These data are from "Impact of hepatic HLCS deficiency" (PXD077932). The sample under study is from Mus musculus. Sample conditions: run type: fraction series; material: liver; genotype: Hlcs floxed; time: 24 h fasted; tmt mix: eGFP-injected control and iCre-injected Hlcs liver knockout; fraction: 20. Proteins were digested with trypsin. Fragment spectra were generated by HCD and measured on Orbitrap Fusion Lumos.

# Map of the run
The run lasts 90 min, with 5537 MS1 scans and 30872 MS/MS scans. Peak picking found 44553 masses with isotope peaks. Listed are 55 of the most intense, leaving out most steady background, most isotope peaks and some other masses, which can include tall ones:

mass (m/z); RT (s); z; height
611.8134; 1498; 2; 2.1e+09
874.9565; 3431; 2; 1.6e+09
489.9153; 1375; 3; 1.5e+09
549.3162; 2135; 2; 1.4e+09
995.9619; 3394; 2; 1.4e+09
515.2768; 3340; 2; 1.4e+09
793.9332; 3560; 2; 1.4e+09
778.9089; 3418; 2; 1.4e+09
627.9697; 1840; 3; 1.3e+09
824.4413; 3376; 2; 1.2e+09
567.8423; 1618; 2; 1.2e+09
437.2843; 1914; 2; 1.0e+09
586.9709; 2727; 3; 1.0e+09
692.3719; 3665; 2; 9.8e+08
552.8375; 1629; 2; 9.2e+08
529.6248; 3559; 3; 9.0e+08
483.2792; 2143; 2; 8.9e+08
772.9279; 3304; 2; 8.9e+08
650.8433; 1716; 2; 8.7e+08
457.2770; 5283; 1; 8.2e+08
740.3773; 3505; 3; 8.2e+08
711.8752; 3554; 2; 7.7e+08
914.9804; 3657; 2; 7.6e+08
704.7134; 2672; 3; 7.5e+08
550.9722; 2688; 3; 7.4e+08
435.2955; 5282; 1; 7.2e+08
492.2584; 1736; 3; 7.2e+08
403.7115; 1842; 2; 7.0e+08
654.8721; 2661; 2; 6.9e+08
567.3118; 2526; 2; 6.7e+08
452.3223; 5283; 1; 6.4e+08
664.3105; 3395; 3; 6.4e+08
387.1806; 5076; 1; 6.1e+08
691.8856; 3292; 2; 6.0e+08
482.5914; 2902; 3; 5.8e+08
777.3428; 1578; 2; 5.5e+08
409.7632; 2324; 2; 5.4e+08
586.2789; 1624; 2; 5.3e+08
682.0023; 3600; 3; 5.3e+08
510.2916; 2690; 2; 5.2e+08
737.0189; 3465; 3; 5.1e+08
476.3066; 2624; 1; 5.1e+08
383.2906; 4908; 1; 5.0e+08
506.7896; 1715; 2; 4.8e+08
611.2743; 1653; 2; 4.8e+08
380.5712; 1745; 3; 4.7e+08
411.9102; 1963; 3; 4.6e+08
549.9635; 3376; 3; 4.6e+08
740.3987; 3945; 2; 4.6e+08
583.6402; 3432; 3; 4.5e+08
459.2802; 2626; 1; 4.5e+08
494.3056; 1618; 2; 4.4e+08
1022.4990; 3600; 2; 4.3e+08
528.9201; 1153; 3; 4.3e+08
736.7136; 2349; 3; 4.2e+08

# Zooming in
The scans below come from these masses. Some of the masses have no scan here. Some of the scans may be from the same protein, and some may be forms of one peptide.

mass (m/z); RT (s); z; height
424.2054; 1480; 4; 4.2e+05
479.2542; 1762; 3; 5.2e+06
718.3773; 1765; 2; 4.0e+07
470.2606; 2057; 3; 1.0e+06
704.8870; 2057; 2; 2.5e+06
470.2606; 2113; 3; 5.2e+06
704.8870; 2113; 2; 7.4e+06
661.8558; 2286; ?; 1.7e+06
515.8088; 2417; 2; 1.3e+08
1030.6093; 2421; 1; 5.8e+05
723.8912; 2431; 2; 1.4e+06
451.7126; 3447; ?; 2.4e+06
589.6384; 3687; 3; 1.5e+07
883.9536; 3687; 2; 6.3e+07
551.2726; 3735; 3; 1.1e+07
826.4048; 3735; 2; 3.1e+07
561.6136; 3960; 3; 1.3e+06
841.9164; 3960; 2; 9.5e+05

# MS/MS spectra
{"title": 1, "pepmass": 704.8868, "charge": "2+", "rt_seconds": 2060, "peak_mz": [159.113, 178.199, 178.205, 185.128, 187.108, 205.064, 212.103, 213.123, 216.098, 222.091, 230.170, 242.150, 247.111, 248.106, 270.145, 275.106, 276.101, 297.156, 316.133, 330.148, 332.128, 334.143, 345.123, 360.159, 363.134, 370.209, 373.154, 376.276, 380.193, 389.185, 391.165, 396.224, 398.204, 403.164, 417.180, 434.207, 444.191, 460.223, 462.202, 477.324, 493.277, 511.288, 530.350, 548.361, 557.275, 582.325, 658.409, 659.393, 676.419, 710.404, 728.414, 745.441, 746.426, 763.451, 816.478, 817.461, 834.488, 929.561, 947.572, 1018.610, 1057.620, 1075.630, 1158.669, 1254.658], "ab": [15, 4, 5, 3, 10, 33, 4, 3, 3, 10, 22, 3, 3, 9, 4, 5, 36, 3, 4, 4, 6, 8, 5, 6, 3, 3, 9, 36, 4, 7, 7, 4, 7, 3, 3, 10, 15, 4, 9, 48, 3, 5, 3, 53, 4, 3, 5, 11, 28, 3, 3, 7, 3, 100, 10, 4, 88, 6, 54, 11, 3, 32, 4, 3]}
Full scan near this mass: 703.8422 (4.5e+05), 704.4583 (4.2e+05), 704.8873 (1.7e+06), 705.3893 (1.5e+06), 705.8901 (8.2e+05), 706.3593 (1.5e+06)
Shortlist:
#1 SVM[Oxidation]GALASQATK[TMT6plex] | very high
From: 26S proteasome non-ATPase regulatory subunit 4 (Psmd4, O35226)
Marked peaks: 763.451 y5, 834.488 y6, 947.572 y7, 548.361 y3, 477.324 y2, 276.101 int M[Oxidation]GA, 376.276 y1, 205.064 int M[Oxidation]G, 1075.630 y9, 676.419 y4, 230.170 tag ion, 444.191 b5-H2O, 159.113 a2, 659.393 y4-NH3, 1018.610 y8, 434.207 a5, 816.478 y6-H2O, 187.108 b2, 373.154 b4-H2O, 462.202 b5, 334.143 b3, 398.204 b5-CH4SO, 389.185 int M[Oxidation]GAL, 391.165 b4, 745.441 y5-H2O, 929.561 y7-H2O, 511.288 b6-CH4SO, 658.409 y4-H2O, 316.133 b3-H2O, 557.275 b6-H2O, 1158.669 y10-CH4SO, 817.461 y6-NH3, 270.145 b3-CH4SO, 247.111 int VM[Oxidation], 746.426 y5-NH3, 582.325 b7-CH4SO, 242.150 int GAL, 185.128 int AL, 1057.620 y9-H2O, 530.350 y3-H2O, 216.098 int SQ

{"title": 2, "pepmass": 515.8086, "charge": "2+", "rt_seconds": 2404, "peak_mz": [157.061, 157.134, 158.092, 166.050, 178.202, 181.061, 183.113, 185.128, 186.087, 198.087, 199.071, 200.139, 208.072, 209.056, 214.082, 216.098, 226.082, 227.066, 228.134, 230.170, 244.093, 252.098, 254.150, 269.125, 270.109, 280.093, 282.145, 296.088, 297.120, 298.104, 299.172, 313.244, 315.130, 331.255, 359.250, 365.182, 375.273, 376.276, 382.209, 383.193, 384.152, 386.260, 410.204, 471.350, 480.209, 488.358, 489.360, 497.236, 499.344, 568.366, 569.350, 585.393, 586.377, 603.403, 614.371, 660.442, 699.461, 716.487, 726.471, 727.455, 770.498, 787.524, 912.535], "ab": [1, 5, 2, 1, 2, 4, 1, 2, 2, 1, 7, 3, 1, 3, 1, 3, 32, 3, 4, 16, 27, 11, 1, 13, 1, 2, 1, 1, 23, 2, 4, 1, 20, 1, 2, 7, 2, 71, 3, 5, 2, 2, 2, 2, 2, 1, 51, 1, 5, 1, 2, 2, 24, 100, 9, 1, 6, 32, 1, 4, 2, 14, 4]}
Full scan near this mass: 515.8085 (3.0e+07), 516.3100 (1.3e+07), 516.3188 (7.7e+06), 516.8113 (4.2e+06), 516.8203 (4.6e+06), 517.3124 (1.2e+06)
Shortlist:
#1 ENALNLK[TMT6plex] | very high
From: Phosphoenolpyruvate carboxykinase, cytosolic [GTP] (Pck1, Q9Z2V4)
Marked peaks: 603.403 y3, 376.276 y1, 489.360 y2, 716.487 y4, 226.082 b2-H2O, 244.093 b2, 586.377 y3-NH3, 297.120 b3-H2O, 315.130 b3, 230.170 tag ion, 787.524 y5, 699.461 y4-NH3, 157.134 int AL-CO, 299.172 int NAL, 228.134 int LN, 216.098 a2, 227.066 b2-NH3, 200.139 int LN-CO, 298.104 b3-NH3, 185.128 int AL, 410.204 b4-H2O, 186.087 int NA, 158.092 int NA-CO, 770.498 y5-NH3, 585.393 y3-H2O, 359.250 y1-NH3, 471.350 y2-H2O

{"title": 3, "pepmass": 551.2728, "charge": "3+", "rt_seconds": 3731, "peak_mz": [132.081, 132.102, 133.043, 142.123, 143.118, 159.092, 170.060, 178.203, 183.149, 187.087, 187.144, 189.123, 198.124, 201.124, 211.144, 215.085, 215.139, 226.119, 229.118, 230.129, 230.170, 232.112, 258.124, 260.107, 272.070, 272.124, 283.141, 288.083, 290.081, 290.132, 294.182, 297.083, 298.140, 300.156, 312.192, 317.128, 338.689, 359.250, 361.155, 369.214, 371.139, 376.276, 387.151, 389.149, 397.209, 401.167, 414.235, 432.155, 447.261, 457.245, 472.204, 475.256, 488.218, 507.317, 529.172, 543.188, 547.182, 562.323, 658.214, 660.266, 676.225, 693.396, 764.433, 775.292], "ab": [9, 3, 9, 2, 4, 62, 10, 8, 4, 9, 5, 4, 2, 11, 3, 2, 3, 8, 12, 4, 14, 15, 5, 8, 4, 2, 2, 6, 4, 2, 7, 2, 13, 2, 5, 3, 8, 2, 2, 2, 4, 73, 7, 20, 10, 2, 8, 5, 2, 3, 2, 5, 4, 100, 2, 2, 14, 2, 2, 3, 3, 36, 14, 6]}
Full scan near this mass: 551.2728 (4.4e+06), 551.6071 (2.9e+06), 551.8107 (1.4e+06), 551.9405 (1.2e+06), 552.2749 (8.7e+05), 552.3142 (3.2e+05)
Shortlist:
#1 VEC[Carbamidomethyl]VGDDIAWMK[TMT6plex] | very high
From: Phosphoenolpyruvate carboxykinase, cytosolic [GTP] (Pck1, Q9Z2V4)
Marked peaks: 507.317 y2, 376.276 y1, 159.092 imm W, 693.396 y3, 389.149 b3, 232.112 int C[Carbamidomethyl]V-CO, 764.433 y4, 230.170 tag ion, 229.118 b2, 201.124 a2, 133.043 imm C(cam), 260.107 int C[Carbamidomethyl]V, 338.689 y3-NH3++, 387.151 int VGDD, 775.292 b7, 288.083 int GDD, 432.155 int C[Carbamidomethyl]VGD, 258.124 int AW, 290.081 int EC[Carbamidomethyl], 272.070 int EC[Carbamidomethyl]-H2O, 371.139 b3-H2O, 230.129 int AW-CO, 488.218 b4, 660.266 b6, 317.128 int C[Carbamidomethyl]VG, 272.124 int VGD, 300.156 int DIA, 359.250 y1-NH3, 361.155 a3, 401.167 int GDDI

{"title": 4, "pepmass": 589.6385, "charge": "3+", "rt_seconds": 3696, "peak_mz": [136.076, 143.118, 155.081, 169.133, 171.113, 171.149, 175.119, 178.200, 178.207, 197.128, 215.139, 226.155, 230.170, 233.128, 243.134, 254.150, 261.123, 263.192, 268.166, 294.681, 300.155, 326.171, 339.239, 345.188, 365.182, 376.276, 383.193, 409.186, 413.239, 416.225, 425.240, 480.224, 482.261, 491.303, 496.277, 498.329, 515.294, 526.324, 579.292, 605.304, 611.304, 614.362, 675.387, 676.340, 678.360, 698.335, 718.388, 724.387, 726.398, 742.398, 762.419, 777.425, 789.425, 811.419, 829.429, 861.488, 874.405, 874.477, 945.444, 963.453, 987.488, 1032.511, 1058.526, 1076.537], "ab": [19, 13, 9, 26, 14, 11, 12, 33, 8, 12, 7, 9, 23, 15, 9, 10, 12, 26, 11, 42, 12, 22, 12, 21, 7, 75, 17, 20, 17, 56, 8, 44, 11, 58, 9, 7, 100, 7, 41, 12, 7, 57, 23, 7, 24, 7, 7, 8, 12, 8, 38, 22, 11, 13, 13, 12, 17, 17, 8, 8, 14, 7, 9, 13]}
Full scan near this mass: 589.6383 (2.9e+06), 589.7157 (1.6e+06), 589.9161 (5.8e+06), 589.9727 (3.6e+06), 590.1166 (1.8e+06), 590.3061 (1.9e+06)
Shortlist:
#1 IGIELTDSPYVVASM[Oxidation]R | very high
From: Phosphoenolpyruvate carboxykinase, cytosolic [GTP] (Pck1, Q9Z2V4)
Marked peaks: 515.294 y5-CH4SO, 614.362 y6-CH4SO, 416.225 y4-CH4SO, 480.224 y4, 579.292 y5, 678.360 y6, 777.425 y7-CH4SO, 345.188 y3-CH4SO, 409.186 y3, 136.076 imm Y, 413.239 b4, 874.477 y8-CH4SO, 171.113 b2, 829.429 b8, 811.419 b8-H2O, 1076.537 y10-CH4SO, 143.118 a2, 300.155 int GIE, 175.119 y1, 742.398 b7, 724.387 b7-H2O, 526.324 b5, 498.329 a5

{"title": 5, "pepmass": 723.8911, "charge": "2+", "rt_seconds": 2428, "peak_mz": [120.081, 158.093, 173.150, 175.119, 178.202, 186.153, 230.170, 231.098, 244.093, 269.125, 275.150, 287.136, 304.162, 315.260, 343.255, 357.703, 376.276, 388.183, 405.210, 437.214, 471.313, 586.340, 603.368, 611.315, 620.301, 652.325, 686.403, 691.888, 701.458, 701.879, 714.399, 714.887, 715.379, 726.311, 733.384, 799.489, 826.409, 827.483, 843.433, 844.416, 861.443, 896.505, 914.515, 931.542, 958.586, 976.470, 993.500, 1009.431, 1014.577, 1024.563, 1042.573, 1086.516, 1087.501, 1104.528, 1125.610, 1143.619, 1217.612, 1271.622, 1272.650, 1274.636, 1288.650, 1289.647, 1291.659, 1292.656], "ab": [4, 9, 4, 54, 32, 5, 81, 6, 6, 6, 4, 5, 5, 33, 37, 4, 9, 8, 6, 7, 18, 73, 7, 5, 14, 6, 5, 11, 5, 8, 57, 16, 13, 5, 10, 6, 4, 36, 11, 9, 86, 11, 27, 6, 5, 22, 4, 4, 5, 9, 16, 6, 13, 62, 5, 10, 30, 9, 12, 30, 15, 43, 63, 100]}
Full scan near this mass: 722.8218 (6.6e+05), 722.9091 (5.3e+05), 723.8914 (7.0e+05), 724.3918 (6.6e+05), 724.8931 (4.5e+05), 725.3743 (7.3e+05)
Shortlist:
#1 [TMT6plex]-IQDQLSQTER | very high
From: Zinc transporter ZIP4 (Slc39a4, Q78IQ7)
Marked peaks: 861.443 y7, 230.170 tag ion, 586.340 b3, 1104.528 y9, 714.399 b4, 175.119 y1, 343.255 b1, 827.483 b5, 315.260 a1, 914.515 b6, 976.470 y8, 471.313 b2, 1042.573 b7, 714.887 precursor-H2O++, 620.301 y5, 1087.501 y9-NH3, 715.379 precursor-NH3++, 843.433 y7-H2O, 896.505 b6-H2O, 733.384 y6, 1143.619 b8, 158.093 y1-NH3, 844.416 y7-NH3, 1024.563 b7-H2O, 388.183 y3-NH3, 244.093 int QD, 799.489 a5, 1086.516 y9-H2O, 231.098 int TE, 405.210 y3, 287.136 y2-NH3, 1125.610 b8-H2O, 686.403 a4, 304.162 y2, 1014.577 a7

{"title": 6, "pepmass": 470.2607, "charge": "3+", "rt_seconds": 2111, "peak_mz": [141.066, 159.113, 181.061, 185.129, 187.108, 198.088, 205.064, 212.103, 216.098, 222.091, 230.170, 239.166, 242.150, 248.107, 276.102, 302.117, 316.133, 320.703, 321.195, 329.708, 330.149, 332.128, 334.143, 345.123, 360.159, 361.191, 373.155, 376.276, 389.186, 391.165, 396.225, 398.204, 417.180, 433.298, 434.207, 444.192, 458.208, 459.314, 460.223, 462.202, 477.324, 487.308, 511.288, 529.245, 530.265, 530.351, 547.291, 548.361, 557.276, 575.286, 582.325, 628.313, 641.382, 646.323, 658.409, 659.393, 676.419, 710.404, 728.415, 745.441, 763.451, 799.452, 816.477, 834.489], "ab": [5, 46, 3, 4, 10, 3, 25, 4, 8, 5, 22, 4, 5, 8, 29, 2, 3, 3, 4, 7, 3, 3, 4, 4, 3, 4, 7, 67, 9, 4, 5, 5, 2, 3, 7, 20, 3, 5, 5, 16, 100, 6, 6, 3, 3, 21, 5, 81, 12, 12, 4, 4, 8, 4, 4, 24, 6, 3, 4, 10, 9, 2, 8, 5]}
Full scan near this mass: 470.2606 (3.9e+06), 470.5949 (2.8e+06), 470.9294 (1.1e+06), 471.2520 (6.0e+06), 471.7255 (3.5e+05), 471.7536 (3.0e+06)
Same neutral mass as scan 1, at another charge. Recurring here: scan 1's b4, b5, y1, y2, y3, y4, y5 and y6.
Shortlist:
#1 SVM[Oxidation]GALASQATK[TMT6plex] | very high
From: 26S proteasome non-ATPase regulatory subunit 4 (Psmd4, O35226)
Marked peaks: 477.324 y2, 548.361 y3, 376.276 y1, 159.113 a2, 276.102 int M[Oxidation]GA, 205.064 int M[Oxidation]G, 659.393 y4-NH3, 230.170 tag ion, 530.351 y3-H2O, 444.192 b5-H2O, 462.202 b5, 575.286 b6, 557.276 b6-H2O, 745.441 y5-H2O, 187.108 b2, 763.451 y5, 389.186 int M[Oxidation]GAL, 216.098 int SQ, 816.477 y6-H2O, 434.207 a5, 329.708 y4-H2O++, 373.155 b4-H2O, 676.419 y4, 511.288 b6-CH4SO, 459.314 y2-H2O, 398.204 b5-CH4SO, 242.150 int GAL, 547.291 a6, 834.489 y6, 628.313 b7-H2O, 391.165 b4, 646.323 b7, 658.409 y4-H2O, 582.325 b7-CH4SO, 185.129 int AL, 239.166 y2++, 334.143 b3, 316.133 b3-H2O, 198.088 int SQ-H2O

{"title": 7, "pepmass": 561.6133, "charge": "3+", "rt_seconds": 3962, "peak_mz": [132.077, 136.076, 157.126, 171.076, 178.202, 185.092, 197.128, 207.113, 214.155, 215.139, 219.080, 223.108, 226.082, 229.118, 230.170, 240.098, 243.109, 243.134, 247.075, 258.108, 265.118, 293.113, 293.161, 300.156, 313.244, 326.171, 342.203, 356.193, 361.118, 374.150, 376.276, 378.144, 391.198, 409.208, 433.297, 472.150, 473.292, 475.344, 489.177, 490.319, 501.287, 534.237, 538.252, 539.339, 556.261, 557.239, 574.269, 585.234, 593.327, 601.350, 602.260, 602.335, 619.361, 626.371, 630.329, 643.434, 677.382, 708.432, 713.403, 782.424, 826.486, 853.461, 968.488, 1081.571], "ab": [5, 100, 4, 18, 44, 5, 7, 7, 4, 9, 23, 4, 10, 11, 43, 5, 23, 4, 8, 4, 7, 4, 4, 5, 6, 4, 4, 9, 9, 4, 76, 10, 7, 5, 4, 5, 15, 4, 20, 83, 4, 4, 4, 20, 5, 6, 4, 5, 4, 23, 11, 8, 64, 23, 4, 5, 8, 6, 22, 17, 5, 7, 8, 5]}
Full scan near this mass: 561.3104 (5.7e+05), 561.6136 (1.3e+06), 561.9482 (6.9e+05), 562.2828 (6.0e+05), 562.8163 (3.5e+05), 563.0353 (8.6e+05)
Shortlist:
#1 DMNQILDAYENK[TMT6plex] | very high
From: Tryptophan--tRNA ligase, cytoplasmic (Wars1, P32921)
Marked peaks: 136.076 imm Y, 490.319 y2, 376.276 y1, 619.361 y3, 230.170 tag ion, 243.109 int NQ, 219.080 a2, 601.350 y3-H2O, 489.177 b4, 782.424 y4, 473.292 y2-NH3, 229.118 int LD, 602.260 b5, 361.118 b3, 356.193 int NQI, 602.335 y3-NH3, 968.488 y6, 247.075 b2, 265.118 int YE-CO, 853.461 y5, 472.150 b4-NH3, 1081.571 y7, 300.156 int LDA, 585.234 b5-NH3, 293.113 int YE, 574.269 a5, 342.203 int ILD, 374.150 int MNQ

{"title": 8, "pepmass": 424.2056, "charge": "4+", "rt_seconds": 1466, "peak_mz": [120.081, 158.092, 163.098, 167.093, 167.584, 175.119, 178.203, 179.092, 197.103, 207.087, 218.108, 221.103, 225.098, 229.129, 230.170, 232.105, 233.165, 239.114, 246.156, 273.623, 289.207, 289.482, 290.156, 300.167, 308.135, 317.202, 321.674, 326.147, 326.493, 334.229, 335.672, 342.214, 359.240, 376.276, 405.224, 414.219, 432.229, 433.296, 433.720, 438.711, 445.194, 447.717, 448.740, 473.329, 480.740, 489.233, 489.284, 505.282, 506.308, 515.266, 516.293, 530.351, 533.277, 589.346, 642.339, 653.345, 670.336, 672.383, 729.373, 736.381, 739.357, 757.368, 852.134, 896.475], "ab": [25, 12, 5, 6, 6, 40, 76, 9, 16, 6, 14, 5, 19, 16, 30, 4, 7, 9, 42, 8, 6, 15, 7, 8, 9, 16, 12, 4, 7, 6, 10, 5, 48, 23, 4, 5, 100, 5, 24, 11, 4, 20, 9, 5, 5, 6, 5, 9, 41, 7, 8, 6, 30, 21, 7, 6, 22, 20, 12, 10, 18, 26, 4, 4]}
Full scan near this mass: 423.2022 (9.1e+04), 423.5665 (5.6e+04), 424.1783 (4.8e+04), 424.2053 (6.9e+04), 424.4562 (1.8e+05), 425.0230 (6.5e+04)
Shortlist:
#1 [TMT6plex]-SDTHSHM[Oxidation]M[Oxidation]FLAR | very high
From: Protein mono-ADP-ribosyltransferase PARP12 (Parp12, Q8BZ20)
Marked peaks: 432.229 b2, 359.240 y3, 246.156 y2, 506.308 y4, 175.119 y1, 230.170 tag ion, 533.277 b3, 757.368 b5, 120.081 imm F, 670.336 b4, 589.346 y5-CH4SO, 447.717 b6++, 225.098 int HS, 739.357 b5-H2O, 317.202 b1, 229.129 y2-NH3, 197.103 int HS-CO, 158.092 y1-NH3, 729.373 a5, 438.711 b6-H2O++, 736.381 y6-CH4SO, 335.672 b4++, 239.114 int TH, 505.282 a3, 308.135 int THS-H2O, 515.266 b3-H2O, 642.339 a4, 207.087 int HS-H2O, 653.345 y5, 289.207 a1, 342.214 y3-NH3, 221.103 int TH-H2O, 489.284 y4-NH3, 414.219 b2-H2O, 326.147 int THS

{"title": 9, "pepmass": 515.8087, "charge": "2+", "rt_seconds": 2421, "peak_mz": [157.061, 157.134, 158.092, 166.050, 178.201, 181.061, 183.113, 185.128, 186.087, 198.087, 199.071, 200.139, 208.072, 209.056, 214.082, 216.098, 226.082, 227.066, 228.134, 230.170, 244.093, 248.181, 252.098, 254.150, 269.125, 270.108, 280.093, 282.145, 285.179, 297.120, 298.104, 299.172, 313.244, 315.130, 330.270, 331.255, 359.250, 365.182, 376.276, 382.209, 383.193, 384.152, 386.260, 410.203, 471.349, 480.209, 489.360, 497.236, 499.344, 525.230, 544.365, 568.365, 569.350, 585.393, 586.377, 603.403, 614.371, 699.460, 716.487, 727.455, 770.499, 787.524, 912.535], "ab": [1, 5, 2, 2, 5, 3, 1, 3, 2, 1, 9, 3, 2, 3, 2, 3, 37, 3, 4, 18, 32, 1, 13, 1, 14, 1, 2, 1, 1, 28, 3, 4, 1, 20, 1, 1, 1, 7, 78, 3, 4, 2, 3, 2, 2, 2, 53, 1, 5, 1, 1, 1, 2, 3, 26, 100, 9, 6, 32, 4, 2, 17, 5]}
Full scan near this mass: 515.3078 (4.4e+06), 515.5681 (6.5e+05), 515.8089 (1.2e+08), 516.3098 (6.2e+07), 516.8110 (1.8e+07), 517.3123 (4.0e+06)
The same precursor as scan 2 and at about the same time. The peaks in common include scan 2's b2, b3, y1, y2, y3, y4 and y5.
Shortlist:
#1 ENALNLK[TMT6plex] | very high
From: Phosphoenolpyruvate carboxykinase, cytosolic [GTP] (Pck1, Q9Z2V4)
Marked peaks: 603.403 y3, 376.276 y1, 489.360 y2, 226.082 b2-H2O, 716.487 y4, 244.093 b2, 297.120 b3-H2O, 586.377 y3-NH3, 315.130 b3, 230.170 tag ion, 787.524 y5, 699.460 y4-NH3, 157.134 int AL-CO, 228.134 int LN, 299.172 int NAL, 216.098 a2, 227.066 b2-NH3, 585.393 y3-H2O, 200.139 int LN-CO, 298.104 b3-NH3, 185.128 int AL, 186.087 int NA, 158.092 int NA-CO, 471.349 y2-H2O, 410.203 b4-H2O, 770.499 y5-NH3, 359.250 y1-NH3, 525.230 b5-NH3

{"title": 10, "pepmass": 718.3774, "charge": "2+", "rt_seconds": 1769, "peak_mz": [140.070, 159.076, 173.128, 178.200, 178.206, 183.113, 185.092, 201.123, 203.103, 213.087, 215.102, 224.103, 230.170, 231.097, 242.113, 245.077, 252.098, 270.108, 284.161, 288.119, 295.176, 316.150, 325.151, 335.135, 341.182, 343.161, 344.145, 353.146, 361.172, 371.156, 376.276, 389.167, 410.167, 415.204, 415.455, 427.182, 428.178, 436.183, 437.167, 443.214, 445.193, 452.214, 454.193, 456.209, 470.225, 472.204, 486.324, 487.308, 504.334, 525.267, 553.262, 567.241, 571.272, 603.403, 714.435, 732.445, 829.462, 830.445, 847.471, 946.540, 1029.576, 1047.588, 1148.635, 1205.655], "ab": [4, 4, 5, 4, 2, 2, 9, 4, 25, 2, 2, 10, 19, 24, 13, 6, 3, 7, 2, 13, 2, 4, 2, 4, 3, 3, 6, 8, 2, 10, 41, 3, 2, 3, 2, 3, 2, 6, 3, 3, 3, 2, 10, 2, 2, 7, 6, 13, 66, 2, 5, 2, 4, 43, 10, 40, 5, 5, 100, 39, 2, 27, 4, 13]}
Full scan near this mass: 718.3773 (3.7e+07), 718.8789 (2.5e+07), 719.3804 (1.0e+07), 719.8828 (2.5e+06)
Shortlist:
#1 TEGTTVDEVQK[TMT6plex] | very high
From: Complement component C8 alpha chain (C8a, Q8K182)
Marked peaks: 847.471 y5, 504.334 y2, 603.403 y3, 376.276 y1, 732.445 y4, 946.540 y6, 1047.588 y7, 203.103 a2, 231.097 b2, 230.170 tag ion, 487.308 y2-NH3, 1205.655 y9, 288.119 b3, 714.435 y4-H2O, 371.156 b4-H2O, 270.108 b3-H2O, 472.204 b5-H2O, 344.145 int VDE, 245.077 int DE, 486.324 y2-H2O, 830.445 y5-NH3, 829.462 y5-H2O, 173.128 int TV-CO, 316.150 int TVD, 201.123 int TV, 1148.635 y8, 159.076 int GT, 571.272 b6-H2O, 389.167 b4, 445.193 int TVDE, 443.214 int VDEV, 183.113 int TV-H2O, 215.102 int VD, 213.087 b2-H2O, 1029.576 y7-H2O, 361.172 a4

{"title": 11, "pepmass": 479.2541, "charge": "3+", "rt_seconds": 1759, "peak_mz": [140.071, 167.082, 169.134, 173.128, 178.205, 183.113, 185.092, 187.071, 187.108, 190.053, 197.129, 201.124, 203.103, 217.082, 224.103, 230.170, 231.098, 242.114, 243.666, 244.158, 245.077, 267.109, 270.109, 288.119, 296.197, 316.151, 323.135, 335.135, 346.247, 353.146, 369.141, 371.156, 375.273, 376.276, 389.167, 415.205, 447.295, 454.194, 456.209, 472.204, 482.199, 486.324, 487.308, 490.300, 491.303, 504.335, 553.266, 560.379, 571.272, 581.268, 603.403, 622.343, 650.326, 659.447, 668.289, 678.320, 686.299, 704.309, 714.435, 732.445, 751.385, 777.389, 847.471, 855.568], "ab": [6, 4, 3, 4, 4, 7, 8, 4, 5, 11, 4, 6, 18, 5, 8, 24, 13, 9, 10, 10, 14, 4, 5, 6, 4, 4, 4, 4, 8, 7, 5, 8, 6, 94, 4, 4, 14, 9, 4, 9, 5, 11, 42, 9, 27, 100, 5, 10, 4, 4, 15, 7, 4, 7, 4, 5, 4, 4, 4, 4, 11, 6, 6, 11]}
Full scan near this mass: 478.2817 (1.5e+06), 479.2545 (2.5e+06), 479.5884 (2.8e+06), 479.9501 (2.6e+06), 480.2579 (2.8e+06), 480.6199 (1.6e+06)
Same neutral mass as scan 10, in a different charge state and at about the same time. The peaks in common include scan 10's b2, b3, b4, y1, y2, y3, y4 and y5.
Shortlist:
#1 TEGTTVDEVQK[TMT6plex] | very high
From: Complement component C8 alpha chain (C8a, Q8K182)
Marked peaks: 504.335 y2, 376.276 y1, 487.308 y2-NH3, 230.170 tag ion, 203.103 a2, 603.403 y3, 245.077 int DE, 231.098 b2, 486.324 y2-H2O, 244.158 y2-NH3++, 472.204 b5-H2O, 371.156 b4-H2O, 183.113 int TV-H2O, 288.119 b3, 847.471 y5, 201.124 int TV, 270.109 b3-H2O, 217.082 int DE-CO, 316.151 int TVD, 686.299 b7-H2O, 571.272 b6-H2O, 714.435 y4-H2O, 187.071 int EG, 173.128 int TV-CO, 389.167 b4, 732.445 y4, 704.309 b7

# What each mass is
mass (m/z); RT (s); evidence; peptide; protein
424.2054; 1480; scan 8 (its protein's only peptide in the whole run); [TMT6plex]-SDTHSHM[Oxidation]M[Oxidation]FLAR; Parp12 (rests on one peptide)
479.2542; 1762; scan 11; TEGTTVDEVQK[TMT6plex]; C8a
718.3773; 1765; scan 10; TEGTTVDEVQK[TMT6plex]; C8a
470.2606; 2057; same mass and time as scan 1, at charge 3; SVM[Oxidation]GALASQATK[TMT6plex]; Psmd4
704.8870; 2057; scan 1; SVM[Oxidation]GALASQATK[TMT6plex]; Psmd4
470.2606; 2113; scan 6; SVM[Oxidation]GALASQATK[TMT6plex]; Psmd4
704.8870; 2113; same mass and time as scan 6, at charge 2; SVM[Oxidation]GALASQATK[TMT6plex]; Psmd4
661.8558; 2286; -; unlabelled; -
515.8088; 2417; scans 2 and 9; ENALNLK[TMT6plex]; Pck1
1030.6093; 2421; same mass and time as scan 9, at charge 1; ENALNLK[TMT6plex]; Pck1
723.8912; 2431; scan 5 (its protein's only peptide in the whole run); [TMT6plex]-IQDQLSQTER; Slc39a4 (rests on one peptide)
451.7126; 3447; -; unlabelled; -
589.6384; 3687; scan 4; IGIELTDSPYVVASM[Oxidation]R; Pck1
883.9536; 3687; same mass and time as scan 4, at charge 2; IGIELTDSPYVVASM[Oxidation]R; Pck1
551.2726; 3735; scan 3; VEC[Carbamidomethyl]VGDDIAWMK[TMT6plex]; Pck1
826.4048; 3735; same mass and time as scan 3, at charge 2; VEC[Carbamidomethyl]VGDDIAWMK[TMT6plex]; Pck1
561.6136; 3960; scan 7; DMNQILDAYENK[TMT6plex]; Wars1
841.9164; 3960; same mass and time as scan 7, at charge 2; DMNQILDAYENK[TMT6plex]; Wars1

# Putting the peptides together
- Scans 2, 3, 4 and 9: 3 peptides of Phosphoenolpyruvate carboxykinase, cytosolic [GTP] (Pck1, Q9Z2V4). These scans cover residues 156-171, 305-316 and 561-567 of its 622 residues.